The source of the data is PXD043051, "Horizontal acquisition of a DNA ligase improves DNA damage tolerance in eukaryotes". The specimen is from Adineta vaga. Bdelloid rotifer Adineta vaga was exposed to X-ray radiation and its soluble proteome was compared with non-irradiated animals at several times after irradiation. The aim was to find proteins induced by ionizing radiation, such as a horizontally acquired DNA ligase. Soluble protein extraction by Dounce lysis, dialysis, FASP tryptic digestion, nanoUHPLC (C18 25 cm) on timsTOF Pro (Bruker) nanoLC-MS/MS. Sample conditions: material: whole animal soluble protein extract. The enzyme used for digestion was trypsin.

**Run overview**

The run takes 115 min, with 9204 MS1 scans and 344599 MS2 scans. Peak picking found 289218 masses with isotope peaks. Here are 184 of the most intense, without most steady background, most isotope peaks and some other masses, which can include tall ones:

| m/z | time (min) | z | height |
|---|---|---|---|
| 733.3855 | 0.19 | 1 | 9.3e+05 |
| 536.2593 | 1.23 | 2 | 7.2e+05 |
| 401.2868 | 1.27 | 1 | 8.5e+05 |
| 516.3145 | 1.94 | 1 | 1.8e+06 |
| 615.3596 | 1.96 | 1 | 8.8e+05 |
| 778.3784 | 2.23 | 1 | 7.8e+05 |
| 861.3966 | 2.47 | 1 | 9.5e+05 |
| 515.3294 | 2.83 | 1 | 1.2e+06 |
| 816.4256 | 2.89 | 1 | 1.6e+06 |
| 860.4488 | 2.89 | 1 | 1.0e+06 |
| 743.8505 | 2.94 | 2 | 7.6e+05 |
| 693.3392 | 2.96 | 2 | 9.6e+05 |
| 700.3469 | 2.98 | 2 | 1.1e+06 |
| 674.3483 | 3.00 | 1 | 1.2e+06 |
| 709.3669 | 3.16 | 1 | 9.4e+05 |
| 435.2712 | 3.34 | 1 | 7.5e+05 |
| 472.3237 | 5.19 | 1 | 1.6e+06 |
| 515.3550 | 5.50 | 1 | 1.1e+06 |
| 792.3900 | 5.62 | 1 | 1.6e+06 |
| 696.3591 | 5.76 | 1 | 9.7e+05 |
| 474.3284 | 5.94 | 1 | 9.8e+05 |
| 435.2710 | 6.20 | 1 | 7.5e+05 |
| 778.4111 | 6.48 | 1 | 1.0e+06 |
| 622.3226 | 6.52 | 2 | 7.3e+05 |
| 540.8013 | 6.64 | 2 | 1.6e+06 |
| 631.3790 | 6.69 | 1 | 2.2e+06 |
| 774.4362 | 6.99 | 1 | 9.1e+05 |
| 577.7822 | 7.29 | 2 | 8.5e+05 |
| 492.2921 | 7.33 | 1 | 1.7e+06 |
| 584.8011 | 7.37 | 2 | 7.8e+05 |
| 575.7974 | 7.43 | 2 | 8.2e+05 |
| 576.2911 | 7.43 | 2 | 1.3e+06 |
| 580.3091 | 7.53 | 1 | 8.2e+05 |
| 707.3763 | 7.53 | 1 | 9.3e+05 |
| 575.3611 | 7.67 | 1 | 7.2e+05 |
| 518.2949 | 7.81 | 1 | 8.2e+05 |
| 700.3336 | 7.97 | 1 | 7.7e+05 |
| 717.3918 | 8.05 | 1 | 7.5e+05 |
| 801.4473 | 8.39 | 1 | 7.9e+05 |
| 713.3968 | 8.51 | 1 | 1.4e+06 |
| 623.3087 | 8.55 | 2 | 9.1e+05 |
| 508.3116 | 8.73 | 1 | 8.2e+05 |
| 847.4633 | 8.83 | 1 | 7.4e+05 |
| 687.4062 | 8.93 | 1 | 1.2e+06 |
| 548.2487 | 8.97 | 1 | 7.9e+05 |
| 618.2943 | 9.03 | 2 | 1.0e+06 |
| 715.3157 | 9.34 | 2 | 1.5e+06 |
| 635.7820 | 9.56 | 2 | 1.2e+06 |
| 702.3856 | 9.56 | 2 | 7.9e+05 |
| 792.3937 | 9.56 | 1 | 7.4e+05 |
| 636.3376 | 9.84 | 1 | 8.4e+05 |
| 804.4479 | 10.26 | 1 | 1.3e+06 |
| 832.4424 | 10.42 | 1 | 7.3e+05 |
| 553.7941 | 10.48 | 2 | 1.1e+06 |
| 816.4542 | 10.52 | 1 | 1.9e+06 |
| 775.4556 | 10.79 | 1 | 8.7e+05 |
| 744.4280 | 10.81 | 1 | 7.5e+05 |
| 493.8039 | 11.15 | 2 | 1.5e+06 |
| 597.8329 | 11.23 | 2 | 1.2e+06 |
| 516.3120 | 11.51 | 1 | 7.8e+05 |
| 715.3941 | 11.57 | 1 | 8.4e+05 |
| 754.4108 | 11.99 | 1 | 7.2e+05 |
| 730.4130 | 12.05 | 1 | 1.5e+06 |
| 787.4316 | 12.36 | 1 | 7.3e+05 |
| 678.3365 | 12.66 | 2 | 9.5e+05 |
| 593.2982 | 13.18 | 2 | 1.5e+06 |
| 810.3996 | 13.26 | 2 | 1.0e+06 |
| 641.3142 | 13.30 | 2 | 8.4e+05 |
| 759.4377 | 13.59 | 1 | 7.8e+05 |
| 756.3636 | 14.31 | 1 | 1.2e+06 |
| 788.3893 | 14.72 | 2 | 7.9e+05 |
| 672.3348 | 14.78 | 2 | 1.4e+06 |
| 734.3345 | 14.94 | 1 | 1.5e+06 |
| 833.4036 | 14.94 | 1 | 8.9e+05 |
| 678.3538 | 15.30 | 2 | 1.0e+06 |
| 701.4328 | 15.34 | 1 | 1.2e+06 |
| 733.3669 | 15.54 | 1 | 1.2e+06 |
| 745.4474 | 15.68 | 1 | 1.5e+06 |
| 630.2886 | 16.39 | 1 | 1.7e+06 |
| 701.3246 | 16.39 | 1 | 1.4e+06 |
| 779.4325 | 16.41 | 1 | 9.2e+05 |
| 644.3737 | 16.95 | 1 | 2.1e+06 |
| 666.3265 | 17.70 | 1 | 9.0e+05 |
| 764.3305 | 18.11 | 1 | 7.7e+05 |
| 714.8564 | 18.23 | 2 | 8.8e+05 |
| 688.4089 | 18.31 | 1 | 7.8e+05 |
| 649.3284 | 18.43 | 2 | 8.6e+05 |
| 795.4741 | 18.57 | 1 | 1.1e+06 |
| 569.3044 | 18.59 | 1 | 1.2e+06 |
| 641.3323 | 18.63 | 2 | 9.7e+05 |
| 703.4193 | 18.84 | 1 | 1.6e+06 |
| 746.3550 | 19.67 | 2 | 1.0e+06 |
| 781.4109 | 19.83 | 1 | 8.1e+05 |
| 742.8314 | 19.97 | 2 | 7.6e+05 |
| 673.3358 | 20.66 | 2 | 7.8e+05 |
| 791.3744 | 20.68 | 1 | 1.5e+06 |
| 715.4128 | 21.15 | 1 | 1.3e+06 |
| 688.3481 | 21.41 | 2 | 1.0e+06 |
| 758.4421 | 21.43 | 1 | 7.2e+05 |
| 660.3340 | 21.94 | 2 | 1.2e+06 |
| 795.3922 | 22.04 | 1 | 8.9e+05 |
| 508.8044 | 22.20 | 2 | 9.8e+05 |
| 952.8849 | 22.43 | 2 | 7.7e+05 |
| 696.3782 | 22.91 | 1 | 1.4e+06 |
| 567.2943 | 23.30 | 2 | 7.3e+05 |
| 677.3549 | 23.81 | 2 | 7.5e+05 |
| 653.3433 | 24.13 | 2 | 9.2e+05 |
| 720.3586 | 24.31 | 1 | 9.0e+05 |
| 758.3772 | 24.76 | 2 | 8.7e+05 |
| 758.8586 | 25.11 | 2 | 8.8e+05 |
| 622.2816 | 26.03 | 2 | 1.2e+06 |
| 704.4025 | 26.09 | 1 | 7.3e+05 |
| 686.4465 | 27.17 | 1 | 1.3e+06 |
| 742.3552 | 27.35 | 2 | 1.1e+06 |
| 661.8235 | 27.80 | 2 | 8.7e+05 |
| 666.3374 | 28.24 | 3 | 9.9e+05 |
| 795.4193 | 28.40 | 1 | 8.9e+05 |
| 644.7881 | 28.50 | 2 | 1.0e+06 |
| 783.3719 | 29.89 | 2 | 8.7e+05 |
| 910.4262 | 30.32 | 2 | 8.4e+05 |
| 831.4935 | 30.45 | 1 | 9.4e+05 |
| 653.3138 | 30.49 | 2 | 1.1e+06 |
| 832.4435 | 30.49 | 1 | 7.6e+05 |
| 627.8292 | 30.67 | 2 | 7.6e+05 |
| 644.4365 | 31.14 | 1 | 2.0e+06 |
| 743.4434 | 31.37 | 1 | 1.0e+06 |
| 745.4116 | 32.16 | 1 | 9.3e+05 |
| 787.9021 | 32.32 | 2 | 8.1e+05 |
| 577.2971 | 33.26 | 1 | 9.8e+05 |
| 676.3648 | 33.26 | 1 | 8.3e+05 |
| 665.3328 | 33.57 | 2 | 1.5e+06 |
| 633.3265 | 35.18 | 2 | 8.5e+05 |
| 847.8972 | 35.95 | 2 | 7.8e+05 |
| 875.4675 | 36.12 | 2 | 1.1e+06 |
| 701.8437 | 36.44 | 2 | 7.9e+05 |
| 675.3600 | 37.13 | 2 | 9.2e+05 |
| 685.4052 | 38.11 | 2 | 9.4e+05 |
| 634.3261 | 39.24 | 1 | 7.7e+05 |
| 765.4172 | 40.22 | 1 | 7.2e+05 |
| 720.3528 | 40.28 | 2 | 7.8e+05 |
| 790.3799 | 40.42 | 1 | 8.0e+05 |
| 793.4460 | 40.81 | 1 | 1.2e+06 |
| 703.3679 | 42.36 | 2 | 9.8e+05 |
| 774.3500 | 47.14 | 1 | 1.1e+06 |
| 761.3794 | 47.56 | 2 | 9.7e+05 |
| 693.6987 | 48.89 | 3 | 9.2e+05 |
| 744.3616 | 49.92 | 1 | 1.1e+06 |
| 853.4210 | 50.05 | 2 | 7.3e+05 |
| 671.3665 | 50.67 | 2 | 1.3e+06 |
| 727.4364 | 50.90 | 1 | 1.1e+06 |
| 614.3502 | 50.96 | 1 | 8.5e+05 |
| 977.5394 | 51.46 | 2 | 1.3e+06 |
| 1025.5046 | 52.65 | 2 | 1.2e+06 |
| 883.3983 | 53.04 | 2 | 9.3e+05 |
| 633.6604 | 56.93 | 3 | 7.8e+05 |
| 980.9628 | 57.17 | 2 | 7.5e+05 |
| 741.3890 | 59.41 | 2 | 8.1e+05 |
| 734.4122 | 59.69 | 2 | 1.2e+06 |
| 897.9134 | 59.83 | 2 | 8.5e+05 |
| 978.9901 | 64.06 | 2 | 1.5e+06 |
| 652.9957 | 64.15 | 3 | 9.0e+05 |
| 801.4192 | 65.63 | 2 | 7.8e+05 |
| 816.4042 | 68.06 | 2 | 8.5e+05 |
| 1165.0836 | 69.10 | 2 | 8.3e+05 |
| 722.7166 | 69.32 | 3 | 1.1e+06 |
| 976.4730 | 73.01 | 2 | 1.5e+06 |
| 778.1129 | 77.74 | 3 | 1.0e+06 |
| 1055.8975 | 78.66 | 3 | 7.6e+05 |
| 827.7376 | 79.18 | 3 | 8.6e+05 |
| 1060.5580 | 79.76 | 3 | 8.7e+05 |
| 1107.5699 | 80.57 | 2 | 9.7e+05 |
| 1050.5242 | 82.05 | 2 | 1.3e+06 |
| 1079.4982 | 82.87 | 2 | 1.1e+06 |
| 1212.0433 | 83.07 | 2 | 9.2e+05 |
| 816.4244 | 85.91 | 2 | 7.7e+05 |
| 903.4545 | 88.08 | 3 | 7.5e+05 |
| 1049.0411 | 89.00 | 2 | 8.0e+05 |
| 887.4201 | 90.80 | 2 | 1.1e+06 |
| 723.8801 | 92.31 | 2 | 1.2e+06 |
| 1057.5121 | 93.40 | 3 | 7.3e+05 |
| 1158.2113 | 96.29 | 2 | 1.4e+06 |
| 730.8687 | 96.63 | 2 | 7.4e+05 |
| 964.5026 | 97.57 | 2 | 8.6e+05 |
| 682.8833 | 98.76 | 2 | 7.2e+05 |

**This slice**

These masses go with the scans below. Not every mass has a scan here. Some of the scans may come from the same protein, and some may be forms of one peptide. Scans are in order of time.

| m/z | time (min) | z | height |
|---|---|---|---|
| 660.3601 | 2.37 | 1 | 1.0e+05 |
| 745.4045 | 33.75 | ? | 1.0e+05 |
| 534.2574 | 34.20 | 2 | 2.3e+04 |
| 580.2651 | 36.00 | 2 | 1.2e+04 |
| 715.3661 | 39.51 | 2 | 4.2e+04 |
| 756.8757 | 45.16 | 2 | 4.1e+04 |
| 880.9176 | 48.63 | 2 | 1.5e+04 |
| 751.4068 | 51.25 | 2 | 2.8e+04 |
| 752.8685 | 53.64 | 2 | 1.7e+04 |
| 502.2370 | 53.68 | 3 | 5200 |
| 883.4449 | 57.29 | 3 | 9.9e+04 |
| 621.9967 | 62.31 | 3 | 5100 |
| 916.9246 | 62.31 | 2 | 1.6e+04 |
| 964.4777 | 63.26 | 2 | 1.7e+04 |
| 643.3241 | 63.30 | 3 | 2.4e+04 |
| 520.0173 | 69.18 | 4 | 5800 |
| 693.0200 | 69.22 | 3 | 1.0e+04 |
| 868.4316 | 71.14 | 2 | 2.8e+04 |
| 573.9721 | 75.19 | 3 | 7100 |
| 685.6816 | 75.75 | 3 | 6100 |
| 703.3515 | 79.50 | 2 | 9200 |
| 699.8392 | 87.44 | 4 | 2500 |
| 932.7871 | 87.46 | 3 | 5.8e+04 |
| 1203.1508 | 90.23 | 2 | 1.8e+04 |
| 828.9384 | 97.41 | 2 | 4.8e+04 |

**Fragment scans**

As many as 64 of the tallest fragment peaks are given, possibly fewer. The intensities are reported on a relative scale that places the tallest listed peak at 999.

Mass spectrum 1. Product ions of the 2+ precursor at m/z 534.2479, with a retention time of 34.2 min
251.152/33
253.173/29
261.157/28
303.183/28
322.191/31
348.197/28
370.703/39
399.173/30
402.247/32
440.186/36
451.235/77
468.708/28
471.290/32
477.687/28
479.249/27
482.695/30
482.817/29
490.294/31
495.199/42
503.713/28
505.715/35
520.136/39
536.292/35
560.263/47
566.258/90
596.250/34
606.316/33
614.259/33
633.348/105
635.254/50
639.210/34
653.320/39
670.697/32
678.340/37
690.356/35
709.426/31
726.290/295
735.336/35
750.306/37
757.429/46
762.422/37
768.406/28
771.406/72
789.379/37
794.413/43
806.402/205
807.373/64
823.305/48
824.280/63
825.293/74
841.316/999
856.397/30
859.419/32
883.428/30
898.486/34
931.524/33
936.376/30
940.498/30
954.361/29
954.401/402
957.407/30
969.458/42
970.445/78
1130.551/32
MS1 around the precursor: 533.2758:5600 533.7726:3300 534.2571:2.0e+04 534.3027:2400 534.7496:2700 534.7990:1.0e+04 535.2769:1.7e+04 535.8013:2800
Proposed sequence: IIDC[Carbamidomethyl]DEFR
Confidence: high
Peak identities:
* 322.191 = y2
* 451.235 = y3
* 520.136 = int(DC[Carbamidomethyl]DE)
* 566.258 = y4
* 726.290 = y5
* 823.305 = y6-H2O
* 841.316 = y6
* 954.401 = y7

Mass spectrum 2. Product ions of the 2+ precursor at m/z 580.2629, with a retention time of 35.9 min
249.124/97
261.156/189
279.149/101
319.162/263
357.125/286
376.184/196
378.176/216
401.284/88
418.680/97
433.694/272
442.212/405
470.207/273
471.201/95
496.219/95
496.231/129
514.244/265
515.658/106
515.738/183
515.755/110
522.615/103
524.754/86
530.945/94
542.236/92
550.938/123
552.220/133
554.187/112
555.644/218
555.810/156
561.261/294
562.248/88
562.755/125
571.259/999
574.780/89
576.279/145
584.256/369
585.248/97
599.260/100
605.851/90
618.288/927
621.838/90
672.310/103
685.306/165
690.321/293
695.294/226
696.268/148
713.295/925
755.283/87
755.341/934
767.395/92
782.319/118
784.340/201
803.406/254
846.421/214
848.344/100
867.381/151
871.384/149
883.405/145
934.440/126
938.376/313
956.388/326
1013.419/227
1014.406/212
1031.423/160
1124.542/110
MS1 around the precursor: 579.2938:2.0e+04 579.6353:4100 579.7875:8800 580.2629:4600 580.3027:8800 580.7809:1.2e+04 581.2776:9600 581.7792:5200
Proposed sequence: QD[Dehydrated]MINEWNK
Confidence: fairly high
Peak identities:
* 261.156 = y2
* 357.125 = b3
* 442.212 = a4
* 470.207 = b4
* 571.259 = precursor-H2O++
* 576.279 = y4
* 584.256 = b5
* 672.310 = y5-H2O
* 690.321 = y5
* 696.268 = b6-NH3
* 713.295 = b6
* 803.406 = y6
* 934.440 = y7
* 1013.419 = b8

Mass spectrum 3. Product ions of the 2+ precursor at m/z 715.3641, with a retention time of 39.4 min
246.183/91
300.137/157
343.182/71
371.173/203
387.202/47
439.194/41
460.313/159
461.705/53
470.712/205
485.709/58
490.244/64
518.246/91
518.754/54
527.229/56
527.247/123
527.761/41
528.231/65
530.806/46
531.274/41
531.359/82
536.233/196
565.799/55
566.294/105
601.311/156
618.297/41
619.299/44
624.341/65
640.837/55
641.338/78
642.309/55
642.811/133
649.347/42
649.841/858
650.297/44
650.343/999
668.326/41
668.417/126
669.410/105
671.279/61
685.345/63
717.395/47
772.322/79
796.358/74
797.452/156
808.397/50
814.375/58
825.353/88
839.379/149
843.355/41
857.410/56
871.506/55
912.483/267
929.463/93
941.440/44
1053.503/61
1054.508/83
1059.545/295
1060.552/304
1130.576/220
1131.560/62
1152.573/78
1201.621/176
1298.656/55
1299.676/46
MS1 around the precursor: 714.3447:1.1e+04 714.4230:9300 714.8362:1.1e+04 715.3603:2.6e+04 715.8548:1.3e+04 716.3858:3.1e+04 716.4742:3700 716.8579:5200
Proposed sequence: MPAAFDEHATIVK
Confidence: high
Peak identities:
* 246.183 = y2
* 300.137 = b3
* 343.182 = a4
* 371.173 = b4
* 387.202 = int(PAAF)
* 439.194 = int(EHAT)
* 460.313 = y4
* 485.709 = b9++
* 518.246 = b5
* 527.229 = b10-H2O++
* 531.359 = y5
* 536.233 = b10++
* 565.799 = y10++
* 601.311 = y11++
* 640.837 = y12-H2O++
* 641.338 = y12-NH3++
* 642.309 = b12++
* 649.841 = y12++
* 650.343 = y12++ isotope
* 668.417 = y6
* 797.452 = y7
* 912.483 = y8
* 1059.545 = y9
* 1060.552 = y9 isotope
* 1130.576 = y10
* 1201.621 = y11
* 1298.656 = y12

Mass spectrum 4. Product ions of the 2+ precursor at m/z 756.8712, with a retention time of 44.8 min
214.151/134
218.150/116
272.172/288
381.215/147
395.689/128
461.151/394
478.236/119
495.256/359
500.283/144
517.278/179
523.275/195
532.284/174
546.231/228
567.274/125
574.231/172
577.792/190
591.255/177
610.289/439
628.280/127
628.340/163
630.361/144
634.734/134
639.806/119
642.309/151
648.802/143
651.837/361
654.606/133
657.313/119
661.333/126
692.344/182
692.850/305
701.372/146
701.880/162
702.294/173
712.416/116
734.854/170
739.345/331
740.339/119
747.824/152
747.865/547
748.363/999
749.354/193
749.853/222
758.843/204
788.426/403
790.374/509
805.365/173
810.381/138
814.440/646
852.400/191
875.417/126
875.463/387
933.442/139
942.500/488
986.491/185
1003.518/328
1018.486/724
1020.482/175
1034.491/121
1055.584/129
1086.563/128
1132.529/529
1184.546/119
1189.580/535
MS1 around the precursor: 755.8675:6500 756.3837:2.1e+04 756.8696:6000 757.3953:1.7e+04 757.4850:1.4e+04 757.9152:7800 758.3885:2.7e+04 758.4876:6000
Proposed sequence: ERFVEELDNYAK
Confidence: high
Peak identities:
* 218.150 = y2
* 381.215 = y3
* 395.689 = b6++
* 478.236 = y4-NH3
* 495.256 = y4
* 532.284 = b4
* 610.289 = y5
* 661.333 = b5
* 692.344 = y11++
* 692.850 = y11++ isotope
* 747.865 = precursor-H2O++
* 748.363 = precursor-NH3++
* 790.374 = b6
* 852.400 = y7
* 1018.486 = b8
* 1132.529 = b9

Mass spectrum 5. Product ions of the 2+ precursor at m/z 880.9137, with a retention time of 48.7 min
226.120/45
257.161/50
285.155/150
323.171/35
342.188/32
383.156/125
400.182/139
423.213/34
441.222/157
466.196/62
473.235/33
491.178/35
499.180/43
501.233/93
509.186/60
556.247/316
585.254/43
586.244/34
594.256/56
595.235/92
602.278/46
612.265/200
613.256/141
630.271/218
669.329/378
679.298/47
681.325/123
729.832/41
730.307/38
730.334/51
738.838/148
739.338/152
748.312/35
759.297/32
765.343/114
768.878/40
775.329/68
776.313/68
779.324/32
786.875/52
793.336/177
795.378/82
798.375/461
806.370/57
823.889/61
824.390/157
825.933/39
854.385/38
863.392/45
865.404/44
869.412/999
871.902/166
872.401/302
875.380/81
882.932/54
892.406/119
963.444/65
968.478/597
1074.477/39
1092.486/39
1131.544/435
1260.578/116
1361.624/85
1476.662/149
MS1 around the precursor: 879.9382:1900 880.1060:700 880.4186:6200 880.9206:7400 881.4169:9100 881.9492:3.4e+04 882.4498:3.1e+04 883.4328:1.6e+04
Proposed sequence: NGIDTEYVAELDEHR
Confidence: high
Peak identities:
* 257.161 = a3
* 285.155 = b3
* 383.156 = b4-NH3
* 400.182 = b4
* 423.213 = y3-H2O
* 441.222 = y3
* 473.235 = a5
* 501.233 = b5
* 509.186 = int(DTEY)
* 556.247 = y4
* 602.278 = a6
* 612.265 = b6-H2O
* 613.256 = b6-NH3
* 630.271 = b6
* 669.329 = y5
* 681.325 = y11++
* 729.832 = y12-H2O++
* 730.334 = y12-H2O++ isotope
* 738.838 = y12++
* 739.338 = y12++ isotope
* 765.343 = a7
* 775.329 = b7-H2O
* 776.313 = b7-NH3
* 793.336 = b7
* 795.378 = y13++
* 798.375 = y6
* 823.889 = y14++
* 869.412 = y7
* 871.902 = precursor-H2O++
* 872.401 = precursor-NH3++
* 875.380 = b8-NH3
* 892.406 = b8
* 963.444 = b9
* 968.478 = y8
* 1074.477 = b10-H2O
* 1092.486 = b10
* 1131.544 = y9
* 1260.578 = y10
* 1361.624 = y11
* 1476.662 = y12

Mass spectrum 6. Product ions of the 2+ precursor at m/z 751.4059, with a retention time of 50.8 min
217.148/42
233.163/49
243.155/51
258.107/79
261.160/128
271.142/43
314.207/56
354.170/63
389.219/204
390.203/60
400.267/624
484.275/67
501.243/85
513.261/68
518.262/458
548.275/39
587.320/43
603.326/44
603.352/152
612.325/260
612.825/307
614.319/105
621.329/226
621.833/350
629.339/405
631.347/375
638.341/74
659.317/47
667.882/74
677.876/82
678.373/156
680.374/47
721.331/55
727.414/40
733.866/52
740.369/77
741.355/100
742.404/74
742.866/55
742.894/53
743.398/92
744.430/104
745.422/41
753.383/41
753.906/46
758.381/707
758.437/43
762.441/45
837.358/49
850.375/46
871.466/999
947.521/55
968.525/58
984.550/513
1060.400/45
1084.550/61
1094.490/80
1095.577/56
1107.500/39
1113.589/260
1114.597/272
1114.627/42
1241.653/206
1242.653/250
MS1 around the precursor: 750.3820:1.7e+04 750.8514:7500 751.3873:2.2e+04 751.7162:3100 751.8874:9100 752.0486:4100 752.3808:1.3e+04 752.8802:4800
Proposed sequence: FLQELLENDPKR
Confidence: high
Peak identities:
* 233.163 = a2
* 258.107 = int(QE)
* 261.160 = b2
* 389.219 = b3
* 400.267 = y3
* 484.275 = int(LQEL)
* 518.262 = b4
* 603.352 = a5
* 612.325 = y10-H2O++
* 612.825 = y10-H2O++ isotope
* 614.319 = b5-NH3
* 621.329 = y10++
* 629.339 = y5
* 631.347 = b5
* 677.876 = y11++
* 740.369 = y6-H2O
* 741.355 = y6-NH3
* 742.404 = precursor-H2O++
* 742.894 = precursor-NH3++
* 743.398 = precursor-NH3++ isotope
* 744.430 = b6
* 758.381 = y6
* 871.466 = y7
* 984.550 = y8
* 1095.577 = y9-H2O
* 1113.589 = y9
* 1114.597 = y9 isotope
* 1241.653 = y10
* 1242.653 = y10 isotope

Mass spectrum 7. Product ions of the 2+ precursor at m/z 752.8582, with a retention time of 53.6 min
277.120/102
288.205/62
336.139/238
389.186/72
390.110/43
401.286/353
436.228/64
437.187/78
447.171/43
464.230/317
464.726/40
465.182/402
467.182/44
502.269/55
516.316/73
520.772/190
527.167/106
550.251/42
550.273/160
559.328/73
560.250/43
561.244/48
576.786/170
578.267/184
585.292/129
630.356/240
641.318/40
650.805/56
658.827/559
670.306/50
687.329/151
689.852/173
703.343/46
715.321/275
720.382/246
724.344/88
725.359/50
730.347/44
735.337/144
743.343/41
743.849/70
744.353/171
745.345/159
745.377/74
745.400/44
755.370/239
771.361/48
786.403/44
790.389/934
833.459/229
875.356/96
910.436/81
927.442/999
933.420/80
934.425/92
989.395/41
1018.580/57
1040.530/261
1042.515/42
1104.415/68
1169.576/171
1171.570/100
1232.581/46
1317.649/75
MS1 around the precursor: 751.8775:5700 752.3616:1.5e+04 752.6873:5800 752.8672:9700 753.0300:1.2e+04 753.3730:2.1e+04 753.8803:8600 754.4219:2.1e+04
Proposed sequence: GMFEIHC[Carbamidomethyl]NDLIR
Confidence: high
Peak identities:
* 277.120 = int(FE)
* 288.205 = y2
* 336.139 = b3
* 390.110 = int(C[Carbamidomethyl]ND)
* 401.286 = y3
* 437.187 = a4
* 447.171 = b4-H2O
* 464.230 = y7++
* 465.182 = b4
* 516.316 = y4
* 520.772 = y8++
* 527.167 = int(HC[Carbamidomethyl]ND)
* 550.273 = a5
* 560.250 = b5-H2O
* 576.786 = y9-NH3++
* 578.267 = b5
* 585.292 = y9++
* 630.356 = y5
* 658.827 = y10++
* 687.329 = a6
* 715.321 = b6
* 724.344 = y11++
* 743.849 = precursor-H2O++
* 744.353 = precursor-NH3++
* 790.389 = y6
* 875.356 = b7
* 910.436 = y7-NH3
* 927.442 = y7
* 989.395 = b8
* 1040.530 = y8
* 1104.415 = b9
* 1169.576 = y9

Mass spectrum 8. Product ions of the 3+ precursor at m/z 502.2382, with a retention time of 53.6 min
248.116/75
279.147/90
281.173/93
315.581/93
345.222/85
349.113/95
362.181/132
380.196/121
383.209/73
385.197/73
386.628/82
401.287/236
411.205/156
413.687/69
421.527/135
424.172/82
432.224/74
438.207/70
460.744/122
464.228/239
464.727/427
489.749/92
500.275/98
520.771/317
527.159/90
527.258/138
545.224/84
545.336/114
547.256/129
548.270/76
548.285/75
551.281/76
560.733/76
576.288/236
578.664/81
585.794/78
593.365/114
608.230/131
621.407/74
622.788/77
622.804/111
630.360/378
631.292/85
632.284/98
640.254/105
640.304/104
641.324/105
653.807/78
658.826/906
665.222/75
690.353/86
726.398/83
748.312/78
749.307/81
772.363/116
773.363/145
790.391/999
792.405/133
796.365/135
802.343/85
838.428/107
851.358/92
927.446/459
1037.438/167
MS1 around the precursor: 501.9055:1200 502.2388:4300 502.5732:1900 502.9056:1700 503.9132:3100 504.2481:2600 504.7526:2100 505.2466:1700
The same neutral mass as scan 7, in a different charge state and at about the same time. Recurring here: that scan's y3, y5, y6, y7, y7++, y8++ and y10++.
Proposed sequence: GMFEIHC[Carbamidomethyl]NDLIR
Confidence: high
Peak identities:
* 362.181 = int(EIH-H2O)
* 380.196 = int(EIH)
* 401.287 = y3
* 464.228 = y7++
* 520.771 = y8++
* 576.288 = y9-H2O++
* 630.360 = y5
* 658.826 = y10++
* 773.363 = y6-NH3
* 790.391 = y6
* 927.446 = y7

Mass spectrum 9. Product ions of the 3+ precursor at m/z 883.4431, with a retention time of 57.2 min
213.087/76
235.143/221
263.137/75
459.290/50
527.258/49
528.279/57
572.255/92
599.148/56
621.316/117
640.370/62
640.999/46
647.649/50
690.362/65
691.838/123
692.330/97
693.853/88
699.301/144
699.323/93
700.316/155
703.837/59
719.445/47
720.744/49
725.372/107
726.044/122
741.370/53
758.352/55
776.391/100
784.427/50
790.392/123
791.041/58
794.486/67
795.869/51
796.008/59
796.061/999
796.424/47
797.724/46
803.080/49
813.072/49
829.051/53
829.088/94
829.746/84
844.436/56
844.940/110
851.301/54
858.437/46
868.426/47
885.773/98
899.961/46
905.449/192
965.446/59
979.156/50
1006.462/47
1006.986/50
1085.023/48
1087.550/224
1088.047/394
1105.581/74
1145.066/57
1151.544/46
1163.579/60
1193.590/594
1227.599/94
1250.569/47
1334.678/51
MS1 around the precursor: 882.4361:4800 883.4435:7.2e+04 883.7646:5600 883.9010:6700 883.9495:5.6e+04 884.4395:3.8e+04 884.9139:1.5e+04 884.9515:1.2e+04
Proposed sequence: YVPDPNFQPEKVETVSQAC[Carbamidomethyl]AGLAK
Confidence: fairly high
Peak identities:
* 235.143 = a2
* 263.137 = b2
* 459.290 = y5
* 690.362 = y7
* 796.061 = y22+++
* 829.088 = y23+++
* 844.436 = y16++
* 844.940 = y16++ isotope
* 899.961 = y17-NH3++
* 905.449 = y9
* 1006.986 = b18-NH3++
* 1087.550 = y20++
* 1088.047 = y20++ isotope
* 1105.581 = y11
* 1145.066 = y21++
* 1193.590 = y22++

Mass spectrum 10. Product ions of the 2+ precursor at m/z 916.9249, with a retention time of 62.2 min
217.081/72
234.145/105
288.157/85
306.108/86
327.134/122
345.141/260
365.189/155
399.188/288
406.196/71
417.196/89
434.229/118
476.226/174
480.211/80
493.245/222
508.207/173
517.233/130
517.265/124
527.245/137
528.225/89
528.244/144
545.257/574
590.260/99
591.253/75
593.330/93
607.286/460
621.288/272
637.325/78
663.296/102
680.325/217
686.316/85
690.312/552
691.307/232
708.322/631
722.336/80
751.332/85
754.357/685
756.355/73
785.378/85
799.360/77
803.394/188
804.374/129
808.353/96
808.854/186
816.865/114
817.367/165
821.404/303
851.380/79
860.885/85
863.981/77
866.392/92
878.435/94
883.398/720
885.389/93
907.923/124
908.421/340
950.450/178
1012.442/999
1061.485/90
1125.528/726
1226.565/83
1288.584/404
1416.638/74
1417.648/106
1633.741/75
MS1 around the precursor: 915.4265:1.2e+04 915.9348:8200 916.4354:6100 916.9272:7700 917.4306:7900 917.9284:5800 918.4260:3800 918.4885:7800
Proposed sequence: TVSEQYLEEFNQMSK
Confidence: high
Peak identities:
* 217.081 = int(SE)
* 234.145 = y2
* 288.157 = b3
* 345.141 = int(SEQ)
* 365.189 = y3
* 399.188 = b4-H2O
* 406.196 = int(YLE)
* 417.196 = b4
* 493.245 = y4
* 508.207 = int(SEQY)
* 517.265 = a5
* 527.245 = b5-H2O
* 528.225 = b5-NH3
* 545.257 = b5
* 590.260 = y5-NH3
* 607.286 = y5
* 680.325 = a6
* 690.312 = b6-H2O
* 708.322 = b6
* 754.357 = y6
* 803.394 = b7-H2O
* 804.374 = b7-NH3
* 808.353 = y13-NH3++
* 808.854 = y13-NH3++ isotope
* 816.865 = y13++
* 817.367 = y13++ isotope
* 821.404 = b7
* 866.392 = y14++
* 883.398 = y7
* 907.923 = precursor-H2O++
* 908.421 = precursor-NH3++
* 950.450 = b8
* 1012.442 = y8
* 1061.485 = b9-H2O
* 1125.528 = y9
* 1226.565 = b10
* 1288.584 = y10
* 1416.638 = y11
* 1417.648 = y11 isotope

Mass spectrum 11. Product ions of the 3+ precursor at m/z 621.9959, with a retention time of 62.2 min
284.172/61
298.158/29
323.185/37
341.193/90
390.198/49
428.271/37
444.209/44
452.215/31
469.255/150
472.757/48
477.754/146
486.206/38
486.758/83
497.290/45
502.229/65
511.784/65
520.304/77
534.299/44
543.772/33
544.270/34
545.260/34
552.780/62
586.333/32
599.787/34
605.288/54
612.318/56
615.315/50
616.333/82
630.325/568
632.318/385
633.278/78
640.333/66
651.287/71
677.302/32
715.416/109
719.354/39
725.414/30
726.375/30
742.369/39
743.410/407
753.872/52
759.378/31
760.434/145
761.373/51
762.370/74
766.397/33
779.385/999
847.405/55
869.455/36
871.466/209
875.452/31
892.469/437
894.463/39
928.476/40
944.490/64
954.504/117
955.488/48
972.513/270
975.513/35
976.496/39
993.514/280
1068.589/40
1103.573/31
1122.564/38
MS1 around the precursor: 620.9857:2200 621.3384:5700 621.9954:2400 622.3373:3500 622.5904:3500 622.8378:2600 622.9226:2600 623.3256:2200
Proposed sequence: KWISDIQTIFYQGHK
Confidence: high
Peak identities:
* 284.172 = y2
* 298.158 = b2-NH3
* 323.185 = y3-H2O
* 341.193 = y3
* 390.198 = y6++
* 428.271 = b3
* 444.209 = int(SDIQ)
* 469.255 = y4
* 477.754 = b8-H2O++
* 486.758 = b8++
* 497.290 = b4-H2O
* 502.229 = int(WISD)
* 534.299 = b9-H2O++
* 552.780 = y9-NH3++
* 612.318 = b5-H2O
* 630.325 = b5
* 632.318 = y5
* 715.416 = a6
* 726.375 = b6-NH3
* 743.410 = b6
* 762.370 = y6-NH3
* 766.397 = y13-H2O++
* 779.385 = y6
* 871.466 = b7
* 875.452 = y7-NH3
* 892.469 = y7
* 954.504 = b8-H2O
* 955.488 = b8-NH3
* 972.513 = b8
* 975.513 = y8-H2O
* 976.496 = y8-NH3
* 993.514 = y8
* 1068.589 = b9-NH3
* 1103.573 = y9-H2O

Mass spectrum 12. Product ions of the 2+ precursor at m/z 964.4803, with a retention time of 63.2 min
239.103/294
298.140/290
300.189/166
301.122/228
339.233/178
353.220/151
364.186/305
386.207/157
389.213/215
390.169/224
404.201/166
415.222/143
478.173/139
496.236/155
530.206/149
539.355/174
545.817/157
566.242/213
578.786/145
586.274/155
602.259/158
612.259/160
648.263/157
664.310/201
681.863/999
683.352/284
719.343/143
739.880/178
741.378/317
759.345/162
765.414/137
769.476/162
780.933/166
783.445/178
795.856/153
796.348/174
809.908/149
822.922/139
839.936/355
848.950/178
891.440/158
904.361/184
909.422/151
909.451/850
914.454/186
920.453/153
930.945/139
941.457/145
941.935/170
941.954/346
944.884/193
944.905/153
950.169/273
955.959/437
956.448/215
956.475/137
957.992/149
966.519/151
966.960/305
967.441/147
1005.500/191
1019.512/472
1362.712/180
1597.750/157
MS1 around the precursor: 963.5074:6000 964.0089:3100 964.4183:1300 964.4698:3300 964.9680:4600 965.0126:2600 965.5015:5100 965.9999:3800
Proposed sequence: SYLSDPIKDPEFFGNAK
Confidence: fairly high
Peak identities:
* 364.186 = b3
* 389.213 = y4
* 566.242 = b5
* 681.863 = y12++
* 683.352 = y6
* 891.440 = b16++
* 909.451 = y8
* 955.959 = precursor-NH3++
* 1019.512 = b9
* 1362.712 = y12

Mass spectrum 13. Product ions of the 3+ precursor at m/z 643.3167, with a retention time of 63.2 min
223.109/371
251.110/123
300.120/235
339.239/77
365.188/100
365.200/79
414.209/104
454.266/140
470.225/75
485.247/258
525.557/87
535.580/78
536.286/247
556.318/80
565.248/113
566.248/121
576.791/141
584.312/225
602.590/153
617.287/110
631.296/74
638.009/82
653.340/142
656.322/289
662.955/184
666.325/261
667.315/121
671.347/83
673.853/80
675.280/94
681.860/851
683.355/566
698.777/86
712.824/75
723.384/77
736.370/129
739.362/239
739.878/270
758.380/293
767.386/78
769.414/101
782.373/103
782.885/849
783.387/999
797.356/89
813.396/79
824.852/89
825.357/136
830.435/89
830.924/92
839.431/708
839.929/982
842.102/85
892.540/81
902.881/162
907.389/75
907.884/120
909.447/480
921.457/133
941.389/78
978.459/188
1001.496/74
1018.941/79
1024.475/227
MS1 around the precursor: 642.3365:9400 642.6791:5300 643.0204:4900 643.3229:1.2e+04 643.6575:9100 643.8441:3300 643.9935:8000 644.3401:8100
Same neutral mass as scan 12, at another charge and at about the same time. Shared peaks include that scan's b5, y6, y8 and y12++.
Proposed sequence: SYLSDPIKDPEFFGNAK
Confidence: high
Peak identities:
* 223.109 = a2
* 300.120 = int(SDP)
* 339.239 = int(PIK)
* 454.266 = int(DPIK)
* 470.225 = int(KDPE)
* 536.286 = y5
* 566.248 = b5
* 576.791 = y10++
* 666.325 = y6-NH3
* 681.860 = y12++
* 683.355 = y6
* 758.380 = b7-H2O
* 782.885 = y14++
* 783.387 = y14++ isotope
* 830.435 = y15-H2O++
* 830.924 = y15-NH3++
* 839.431 = y15++
* 839.929 = y15++ isotope
* 909.447 = y8
* 1001.496 = b9-H2O
* 1024.475 = y9

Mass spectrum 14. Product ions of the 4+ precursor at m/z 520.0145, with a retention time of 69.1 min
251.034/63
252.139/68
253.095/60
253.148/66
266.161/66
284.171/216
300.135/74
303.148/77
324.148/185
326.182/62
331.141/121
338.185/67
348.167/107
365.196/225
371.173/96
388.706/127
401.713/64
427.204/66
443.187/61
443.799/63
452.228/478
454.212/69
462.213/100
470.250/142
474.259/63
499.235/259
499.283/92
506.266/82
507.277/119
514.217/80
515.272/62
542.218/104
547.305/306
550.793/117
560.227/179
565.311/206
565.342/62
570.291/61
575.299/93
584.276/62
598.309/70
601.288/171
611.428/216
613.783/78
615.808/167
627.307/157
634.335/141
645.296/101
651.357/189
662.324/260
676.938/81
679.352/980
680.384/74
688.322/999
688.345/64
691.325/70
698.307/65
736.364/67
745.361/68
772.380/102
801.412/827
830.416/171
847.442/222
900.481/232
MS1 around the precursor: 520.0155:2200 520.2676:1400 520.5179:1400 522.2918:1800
Proposed sequence: NLHSINPAMAQVLSMWHK
Confidence: high
Peak identities:
* 266.161 = y2-H2O
* 284.171 = y2
* 300.135 = int(PAM)
* 324.148 = int(WH)
* 331.141 = int(MAQ)
* 338.185 = int(LHS)
* 348.167 = b3-NH3
* 365.196 = b3
* 371.173 = int(PAMA)
* 388.706 = b7++
* 452.228 = b4
* 470.250 = y3
* 499.235 = int(PAMAQ)
* 506.266 = y8-NH3++
* 542.218 = int(SMWH)
* 547.305 = b5-H2O
* 565.311 = b5
* 601.288 = y4
* 615.808 = y10++
* 651.357 = a6
* 662.324 = b6-NH3
* 679.352 = b6
* 688.322 = y5
* 801.412 = y6
* 830.416 = b8-NH3
* 847.442 = b8
* 900.481 = y7

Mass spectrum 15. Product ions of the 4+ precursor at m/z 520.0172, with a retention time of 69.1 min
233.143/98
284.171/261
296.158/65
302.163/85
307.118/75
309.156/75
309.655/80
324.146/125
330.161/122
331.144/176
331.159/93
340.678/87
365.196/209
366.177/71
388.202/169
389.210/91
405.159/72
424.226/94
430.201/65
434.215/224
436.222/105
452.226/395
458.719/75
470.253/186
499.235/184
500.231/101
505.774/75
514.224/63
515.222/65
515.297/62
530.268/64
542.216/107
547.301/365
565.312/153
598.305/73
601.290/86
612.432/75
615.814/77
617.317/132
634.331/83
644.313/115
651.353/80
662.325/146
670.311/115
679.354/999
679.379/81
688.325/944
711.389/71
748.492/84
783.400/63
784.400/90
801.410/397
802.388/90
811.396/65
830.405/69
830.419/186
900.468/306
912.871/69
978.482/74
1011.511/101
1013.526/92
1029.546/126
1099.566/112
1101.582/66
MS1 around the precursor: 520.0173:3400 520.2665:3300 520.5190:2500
Same precursor as scan 14 and at about the same time. Shared peaks include scan 14's b6, y2, y3, y4, y5, y6, y7 and y10++.
Proposed sequence: NLHSINPAMAQVLSMWHK
Confidence: high
Peak identities:
* 284.171 = y2
* 324.146 = int(WH)
* 331.144 = int(MAQ)
* 365.196 = b3
* 405.159 = int(SMW)
* 424.226 = b8++
* 434.215 = b4-H2O
* 452.226 = b4
* 470.253 = y3
* 499.235 = int(PAMAQ)
* 505.774 = y8-H2O++
* 542.216 = int(SMWH)
* 547.301 = b5-H2O
* 565.312 = b5
* 598.305 = int(PAMAQV)
* 601.290 = y4
* 615.814 = y10++
* 617.317 = y16+++
* 644.313 = b17+++
* 662.325 = b6-NH3
* 670.311 = y5-H2O
* 679.354 = b6
* 688.325 = y5
* 783.400 = y6-H2O
* 801.410 = y6
* 830.419 = b8-NH3
* 900.468 = y7
* 978.482 = b9
* 1011.511 = y8-NH3
* 1099.566 = y9

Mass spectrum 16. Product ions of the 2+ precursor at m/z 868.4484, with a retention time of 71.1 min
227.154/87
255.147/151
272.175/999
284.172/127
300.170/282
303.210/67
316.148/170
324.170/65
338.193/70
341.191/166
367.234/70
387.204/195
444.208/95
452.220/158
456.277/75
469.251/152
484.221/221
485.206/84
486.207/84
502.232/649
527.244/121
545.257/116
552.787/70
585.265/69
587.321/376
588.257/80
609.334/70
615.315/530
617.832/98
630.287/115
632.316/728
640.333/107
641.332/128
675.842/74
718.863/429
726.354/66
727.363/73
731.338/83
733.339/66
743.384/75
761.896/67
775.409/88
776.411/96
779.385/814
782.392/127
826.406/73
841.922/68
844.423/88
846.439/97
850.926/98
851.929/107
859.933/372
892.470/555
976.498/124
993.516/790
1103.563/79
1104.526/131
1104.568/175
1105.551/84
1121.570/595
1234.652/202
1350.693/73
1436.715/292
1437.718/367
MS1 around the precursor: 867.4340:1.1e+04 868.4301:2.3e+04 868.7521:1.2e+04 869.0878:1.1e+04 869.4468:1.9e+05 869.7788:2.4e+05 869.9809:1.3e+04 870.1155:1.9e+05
Relative to scan 11, the neutral mass is about 128.08 Da lighter. The peaks in common include scan 11's y2, y3, y4, y5, y6, y7 and y8. Shifted by that mass: scan 11's b5 to 502.232 (b4 here), b6 to 615.315 (b5 here), b7 to 743.384 (b6 here), b8 to 844.423 (b7 here).
Proposed sequence: WISDIQTIFYQGHK
Confidence: high
Peak identities:
* 272.175 = a2
* 284.172 = y2
* 300.170 = b2
* 324.170 = y3-NH3
* 341.191 = y3
* 387.204 = b3
* 444.208 = int(SDIQ)
* 452.220 = y4-NH3
* 469.251 = y4
* 484.221 = b4-H2O
* 486.207 = int(YQGH)
* 502.232 = b4
* 552.787 = y9-NH3++
* 587.321 = a5
* 615.315 = b5
* 617.832 = y10++
* 632.316 = y5
* 718.863 = y12++
* 726.354 = b6-NH3
* 743.384 = b6
* 775.409 = y13++
* 779.385 = y6
* 826.406 = b7-H2O
* 844.423 = b7
* 859.933 = precursor-NH3++
* 892.470 = y7
* 976.498 = y8-NH3
* 993.516 = y8
* 1103.563 = y9-H2O
* 1104.568 = b9
* 1121.570 = y9
* 1234.652 = y10
* 1436.715 = y12
* 1437.718 = y12 isotope

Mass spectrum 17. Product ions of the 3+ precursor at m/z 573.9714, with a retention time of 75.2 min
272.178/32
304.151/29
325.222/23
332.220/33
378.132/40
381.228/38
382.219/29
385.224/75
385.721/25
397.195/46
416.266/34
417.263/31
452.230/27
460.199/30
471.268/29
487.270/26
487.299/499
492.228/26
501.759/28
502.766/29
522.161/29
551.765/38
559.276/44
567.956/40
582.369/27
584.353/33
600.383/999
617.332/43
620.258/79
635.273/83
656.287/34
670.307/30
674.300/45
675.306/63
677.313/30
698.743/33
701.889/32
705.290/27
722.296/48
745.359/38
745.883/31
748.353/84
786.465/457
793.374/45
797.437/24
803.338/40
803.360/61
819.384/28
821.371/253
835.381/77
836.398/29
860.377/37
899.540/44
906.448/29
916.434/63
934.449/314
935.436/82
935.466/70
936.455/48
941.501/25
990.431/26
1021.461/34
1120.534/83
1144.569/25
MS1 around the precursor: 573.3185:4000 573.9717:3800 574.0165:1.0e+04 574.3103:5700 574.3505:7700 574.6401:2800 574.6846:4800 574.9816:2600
Proposed sequence: VSKEDDFLWLAQLR
Confidence: high
Peak identities:
* 378.132 = int(DDF)
* 385.224 = y6-NH3++
* 416.266 = y3
* 487.299 = y4
* 551.765 = b9-H2O++
* 559.276 = b5
* 600.383 = y5
* 656.287 = b6-H2O
* 674.300 = b6
* 786.465 = y6
* 793.374 = a7
* 803.360 = b7-H2O
* 821.371 = b7
* 899.540 = y7
* 916.434 = b8-H2O
* 934.449 = b8
* 1120.534 = b9

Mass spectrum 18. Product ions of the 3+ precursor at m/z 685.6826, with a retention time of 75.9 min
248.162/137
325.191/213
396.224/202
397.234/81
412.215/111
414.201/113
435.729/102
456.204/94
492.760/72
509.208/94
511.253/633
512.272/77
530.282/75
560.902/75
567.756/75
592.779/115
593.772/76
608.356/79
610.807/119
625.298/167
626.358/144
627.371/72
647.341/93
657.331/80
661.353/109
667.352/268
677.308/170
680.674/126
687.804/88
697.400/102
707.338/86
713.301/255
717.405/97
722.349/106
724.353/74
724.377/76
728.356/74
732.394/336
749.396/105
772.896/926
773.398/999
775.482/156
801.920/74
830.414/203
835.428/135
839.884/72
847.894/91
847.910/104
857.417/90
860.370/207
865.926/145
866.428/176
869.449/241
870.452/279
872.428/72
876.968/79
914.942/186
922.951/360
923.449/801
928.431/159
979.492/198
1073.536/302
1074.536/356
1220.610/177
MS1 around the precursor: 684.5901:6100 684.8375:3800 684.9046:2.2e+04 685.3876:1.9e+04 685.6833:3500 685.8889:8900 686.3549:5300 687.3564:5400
Proposed sequence: PLNADPNIFGFHANADITK
Confidence: high
Peak identities:
* 248.162 = y2
* 325.191 = b3
* 396.224 = b4
* 414.201 = int(LNAD)
* 511.253 = b5
* 530.282 = y5-NH3
* 610.807 = y11++
* 661.353 = y6
* 667.352 = y12++
* 722.349 = b7
* 724.377 = y13++
* 732.394 = y7
* 772.896 = y14++
* 773.398 = y14++ isotope
* 830.414 = y15++
* 835.428 = b8
* 847.894 = b16++
* 857.417 = y16-NH3++
* 865.926 = y16++
* 866.428 = y16++ isotope
* 869.449 = y8
* 922.951 = y17++
* 979.492 = y18++
* 1073.536 = y10
* 1074.536 = y10 isotope
* 1220.610 = y11

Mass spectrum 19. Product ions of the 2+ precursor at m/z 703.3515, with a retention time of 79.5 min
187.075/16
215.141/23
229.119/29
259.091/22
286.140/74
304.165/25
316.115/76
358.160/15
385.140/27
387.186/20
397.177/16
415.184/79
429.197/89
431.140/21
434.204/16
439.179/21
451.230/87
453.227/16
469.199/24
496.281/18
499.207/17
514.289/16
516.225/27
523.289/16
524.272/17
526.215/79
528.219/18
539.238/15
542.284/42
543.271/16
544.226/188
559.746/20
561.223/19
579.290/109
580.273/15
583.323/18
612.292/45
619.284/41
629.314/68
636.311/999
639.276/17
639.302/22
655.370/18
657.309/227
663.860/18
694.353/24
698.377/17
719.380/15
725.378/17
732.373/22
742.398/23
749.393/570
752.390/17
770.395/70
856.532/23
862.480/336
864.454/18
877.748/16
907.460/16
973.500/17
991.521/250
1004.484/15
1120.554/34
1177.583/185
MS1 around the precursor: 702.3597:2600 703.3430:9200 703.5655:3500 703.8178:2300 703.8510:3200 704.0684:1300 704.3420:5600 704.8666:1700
Proposed sequence: DLGEELIGQFER
Confidence: high
Peak identities:
* 229.119 = b2
* 259.091 = int(EE)
* 286.140 = b3
* 304.165 = y2
* 316.115 = int(GEE)
* 387.186 = a4
* 397.177 = b4-H2O
* 415.184 = b4
* 429.197 = int(LGEE)
* 434.204 = y3-NH3
* 451.230 = y3
* 526.215 = b5-H2O
* 544.226 = b5
* 579.290 = y4
* 619.284 = y5-NH3
* 629.314 = a6
* 636.311 = y5
* 639.302 = b6-H2O
* 657.309 = b6
* 694.353 = precursor-H2O++
* 732.373 = y6-NH3
* 742.398 = a7
* 749.393 = y6
* 752.390 = b7-H2O
* 770.395 = b7
* 862.480 = y7
* 991.521 = y8
* 1177.583 = y10

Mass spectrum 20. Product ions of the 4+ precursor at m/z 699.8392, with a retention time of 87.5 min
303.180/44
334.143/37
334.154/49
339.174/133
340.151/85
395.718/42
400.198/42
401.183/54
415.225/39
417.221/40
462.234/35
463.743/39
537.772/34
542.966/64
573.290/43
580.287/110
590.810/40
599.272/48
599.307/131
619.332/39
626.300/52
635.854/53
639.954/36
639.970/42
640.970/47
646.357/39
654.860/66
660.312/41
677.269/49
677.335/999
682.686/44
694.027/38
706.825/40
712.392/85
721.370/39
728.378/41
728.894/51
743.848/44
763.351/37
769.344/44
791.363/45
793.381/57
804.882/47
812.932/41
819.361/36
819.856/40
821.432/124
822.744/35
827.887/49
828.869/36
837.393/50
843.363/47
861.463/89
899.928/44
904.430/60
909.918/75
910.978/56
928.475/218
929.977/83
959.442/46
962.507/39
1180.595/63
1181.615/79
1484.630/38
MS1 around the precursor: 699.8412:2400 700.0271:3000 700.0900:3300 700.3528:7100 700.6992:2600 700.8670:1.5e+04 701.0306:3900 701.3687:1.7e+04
Proposed sequence: VAANSGFDVLC[Carbamidomethyl]HAIESYTAIPYNQR
Confidence: fairly high
Peak identities:
* 303.180 = y2
* 339.174 = y5++
* 395.718 = y6++
* 400.198 = y3-NH3
* 417.221 = y3
* 580.287 = y4
* 660.312 = y5-NH3
* 677.335 = y5
* 827.887 = b16-NH3++
* 861.463 = y7
* 959.442 = b18-H2O++
* 962.507 = y8

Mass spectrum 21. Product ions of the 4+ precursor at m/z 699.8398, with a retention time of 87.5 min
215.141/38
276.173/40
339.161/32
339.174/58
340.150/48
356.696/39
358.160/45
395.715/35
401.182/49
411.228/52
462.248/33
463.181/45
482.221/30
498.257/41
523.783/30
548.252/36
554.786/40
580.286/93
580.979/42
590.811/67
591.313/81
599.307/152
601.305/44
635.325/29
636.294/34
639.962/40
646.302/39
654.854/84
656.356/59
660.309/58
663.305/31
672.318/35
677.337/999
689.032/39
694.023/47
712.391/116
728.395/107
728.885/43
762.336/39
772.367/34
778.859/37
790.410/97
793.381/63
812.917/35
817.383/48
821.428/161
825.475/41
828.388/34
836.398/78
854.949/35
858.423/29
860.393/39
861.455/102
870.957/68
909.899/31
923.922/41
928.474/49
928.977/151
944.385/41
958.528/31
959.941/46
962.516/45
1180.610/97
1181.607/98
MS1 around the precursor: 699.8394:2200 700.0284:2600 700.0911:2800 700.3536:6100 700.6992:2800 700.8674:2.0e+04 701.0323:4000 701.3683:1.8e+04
The same precursor as scan 20 and at about the same time. Recurring here: scan 20's y4, y5, y5++, y6++, y7 and y8.
Proposed sequence: VAANSGFDVLC[Carbamidomethyl]HAIESYTAIPYNQR
Confidence: fairly high
Peak identities:
* 339.161 = b4-NH3
* 339.174 = y5++
* 395.715 = y6++
* 482.221 = int(LC[Carbamidomethyl]HA)
* 580.286 = y4
* 636.294 = b12++
* 660.309 = y5-NH3
* 663.305 = b13-NH3++
* 677.337 = y5
* 762.336 = b8
* 790.410 = y6
* 836.398 = b16++
* 861.455 = y7
* 959.941 = b18-NH3++
* 962.516 = y8
Apparently also in the isolation window: EIDVWFKPEEILTWHR/3 at m/z 700.03, with b3 358.160, y3 498.257, y4 599.307, y5 712.391, y6 825.475, y9 1180.610

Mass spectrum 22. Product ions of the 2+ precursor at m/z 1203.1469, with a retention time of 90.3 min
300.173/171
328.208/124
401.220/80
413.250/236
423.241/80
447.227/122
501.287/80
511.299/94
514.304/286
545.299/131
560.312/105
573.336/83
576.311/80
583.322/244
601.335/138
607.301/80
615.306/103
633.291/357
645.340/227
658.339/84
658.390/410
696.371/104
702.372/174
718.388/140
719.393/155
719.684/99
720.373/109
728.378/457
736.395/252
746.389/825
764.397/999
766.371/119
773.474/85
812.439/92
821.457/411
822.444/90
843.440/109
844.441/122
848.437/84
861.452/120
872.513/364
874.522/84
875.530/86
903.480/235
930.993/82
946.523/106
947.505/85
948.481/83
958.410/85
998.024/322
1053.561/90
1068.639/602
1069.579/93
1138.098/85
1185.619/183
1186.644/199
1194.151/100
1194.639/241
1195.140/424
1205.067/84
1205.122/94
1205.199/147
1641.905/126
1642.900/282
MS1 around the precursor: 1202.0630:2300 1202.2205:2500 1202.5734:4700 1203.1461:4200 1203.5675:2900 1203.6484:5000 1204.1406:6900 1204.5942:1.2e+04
Proposed sequence: LWLTSYPSNQFPVTILQNGVK
Confidence: high
Peak identities:
* 300.173 = b2
* 401.220 = int(WLT)
* 413.250 = b3
* 514.304 = b4
* 545.299 = y5
* 573.336 = a5
* 583.322 = b5-H2O
* 601.335 = b5
* 658.390 = y6
* 746.389 = b6-H2O
* 764.397 = b6
* 812.439 = y15-H2O++
* 821.457 = y15++
* 843.440 = b7-H2O
* 861.452 = b7
* 872.513 = y8
* 948.481 = b8
* 1053.561 = y19++
* 1068.639 = y10
* 1138.098 = y20-NH3++
* 1194.151 = precursor-H2O++
* 1194.639 = precursor-NH3++
* 1195.140 = precursor-NH3++ isotope
* 1641.905 = y15

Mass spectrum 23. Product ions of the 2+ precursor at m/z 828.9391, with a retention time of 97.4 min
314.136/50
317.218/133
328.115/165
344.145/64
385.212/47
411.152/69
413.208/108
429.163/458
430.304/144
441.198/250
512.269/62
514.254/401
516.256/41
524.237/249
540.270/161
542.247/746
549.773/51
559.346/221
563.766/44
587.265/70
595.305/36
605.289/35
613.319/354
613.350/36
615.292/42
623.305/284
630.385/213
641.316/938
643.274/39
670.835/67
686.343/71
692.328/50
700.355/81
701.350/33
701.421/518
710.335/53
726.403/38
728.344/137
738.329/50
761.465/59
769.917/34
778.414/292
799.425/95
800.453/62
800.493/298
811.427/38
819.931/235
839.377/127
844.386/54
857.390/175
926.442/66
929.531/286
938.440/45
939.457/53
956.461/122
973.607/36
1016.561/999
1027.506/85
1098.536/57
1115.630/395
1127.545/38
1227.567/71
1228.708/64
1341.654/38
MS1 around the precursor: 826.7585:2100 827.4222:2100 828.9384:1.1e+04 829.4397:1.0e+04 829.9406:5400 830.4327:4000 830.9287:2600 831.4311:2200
Proposed sequence: TPDDLVSEVAAEILGK
Confidence: high
Peak identities:
* 314.136 = b3
* 317.218 = y3
* 328.115 = int(PDD)
* 344.145 = int(DDL)
* 411.152 = b4-H2O
* 429.163 = b4
* 430.304 = y4
* 441.198 = int(PDDL)
* 514.254 = a5
* 524.237 = b5-H2O
* 540.270 = int(PDDLV)
* 542.247 = b5
* 559.346 = y5
* 613.319 = a6
* 613.350 = y6-NH3
* 623.305 = b6-H2O
* 630.385 = y6
* 641.316 = b6
* 700.355 = a7
* 701.421 = y7
* 710.335 = b7-H2O
* 728.344 = b7
* 778.414 = y15++
* 800.493 = y8
* 819.931 = precursor-H2O++
* 839.377 = b8-H2O
* 857.390 = b8
* 929.531 = y9
* 938.440 = b9-H2O
* 956.461 = b9
* 1016.561 = y10
* 1027.506 = b10
* 1098.536 = b11
* 1115.630 = y11
* 1227.567 = b12
* 1228.708 = y12

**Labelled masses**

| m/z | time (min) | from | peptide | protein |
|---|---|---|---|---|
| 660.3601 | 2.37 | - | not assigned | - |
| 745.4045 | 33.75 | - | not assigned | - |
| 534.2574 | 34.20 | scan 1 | IIDC[Carbamidomethyl]DEFR | Dynein axonemal heavy chain 7 (A0A813U8H9) |
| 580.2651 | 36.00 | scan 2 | QD[Dehydrated]MINEWNK | a variant or close relative of Dynein axonemal heavy chain 7 (A0A813U8H9) |
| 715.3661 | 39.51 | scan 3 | MPAAFDEHATIVK | Dynein axonemal heavy chain 7 (A0A813U8H9) |
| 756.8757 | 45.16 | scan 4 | ERFVEELDNYAK | Dynein axonemal heavy chain 7 (A0A813U8H9) |
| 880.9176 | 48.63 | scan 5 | NGIDTEYVAELDEHR | Dynein axonemal heavy chain 7 (A0A813U8H9) |
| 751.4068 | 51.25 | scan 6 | FLQELLENDPKR | Dynein axonemal heavy chain 7 (A0A813U8H9) |
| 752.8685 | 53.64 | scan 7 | GMFEIHC[Carbamidomethyl]NDLIR | Dynein axonemal heavy chain 7 (A0A813U8H9) |
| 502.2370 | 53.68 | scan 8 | GMFEIHC[Carbamidomethyl]NDLIR | Dynein axonemal heavy chain 7 (A0A813U8H9) |
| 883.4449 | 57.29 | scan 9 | YVPDPNFQPEKVETVSQAC[Carbamidomethyl]AGLAK | a variant or close relative of Dynein axonemal heavy chain 7 (A0A813U8H9) |
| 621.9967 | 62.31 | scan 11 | KWISDIQTIFYQGHK | Dynein axonemal heavy chain 7 (A0A813U8H9) |
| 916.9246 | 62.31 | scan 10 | TVSEQYLEEFNQMSK | a variant or close relative of Dynein axonemal heavy chain 7 (A0A813U8H9) |
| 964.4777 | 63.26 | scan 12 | SYLSDPIKDPEFFGNAK | a variant or close relative of Dynein axonemal heavy chain 7 (A0A813U8H9) |
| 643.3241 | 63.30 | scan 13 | SYLSDPIKDPEFFGNAK | a variant or close relative of Dynein axonemal heavy chain 7 (A0A813U8H9) |
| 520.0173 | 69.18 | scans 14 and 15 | NLHSINPAMAQVLSMWHK | a variant or close relative of Dynein axonemal heavy chain 7 (A0A813U8H9) |
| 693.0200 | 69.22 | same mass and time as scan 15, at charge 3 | NLHSINPAMAQVLSMWHK | a variant or close relative of Dynein axonemal heavy chain 7 (A0A813U8H9) |
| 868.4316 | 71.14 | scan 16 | WISDIQTIFYQGHK | Dynein axonemal heavy chain 7 (A0A813U8H9) |
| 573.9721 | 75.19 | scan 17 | VSKEDDFLWLAQLR | a variant or close relative of Dynein axonemal heavy chain 7 (A0A813U8H9) |
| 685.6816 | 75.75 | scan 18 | PLNADPNIFGFHANADITK | a variant or close relative of Dynein axonemal heavy chain 7 (A0A813U8H9) |
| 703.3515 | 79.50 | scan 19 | DLGEELIGQFER | Dynein axonemal heavy chain 7 (A0A813U8H9) |
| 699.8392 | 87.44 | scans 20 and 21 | VAANSGFDVLC[Carbamidomethyl]HAIESYTAIPYNQR | a variant or close relative of Dynein axonemal heavy chain 7 (A0A813U8H9) |
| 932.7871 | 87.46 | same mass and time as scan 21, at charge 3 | VAANSGFDVLC[Carbamidomethyl]HAIESYTAIPYNQR | a variant or close relative of Dynein axonemal heavy chain 7 (A0A813U8H9) |
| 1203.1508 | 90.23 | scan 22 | LWLTSYPSNQFPVTILQNGVK | a variant or close relative of Dynein axonemal heavy chain 7 (A0A813U8H9) |
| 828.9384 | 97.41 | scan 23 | TPDDLVSEVAAEILGK | a variant or close relative of Dynein axonemal heavy chain 7 (A0A813U8H9) |

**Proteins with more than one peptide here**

- Scans 1, 2, 3, 4, 5, 6, 7, 8, 9, 10, 11, 12, 13, 14, 15, 16, 17, 18, 19, 20, 21, 22 and 23: 19 peptides of Dynein axonemal heavy chain 7 (EDS130_LOCUS5955, A0A813U8H9, Adineta ricciae) or of its close relatives.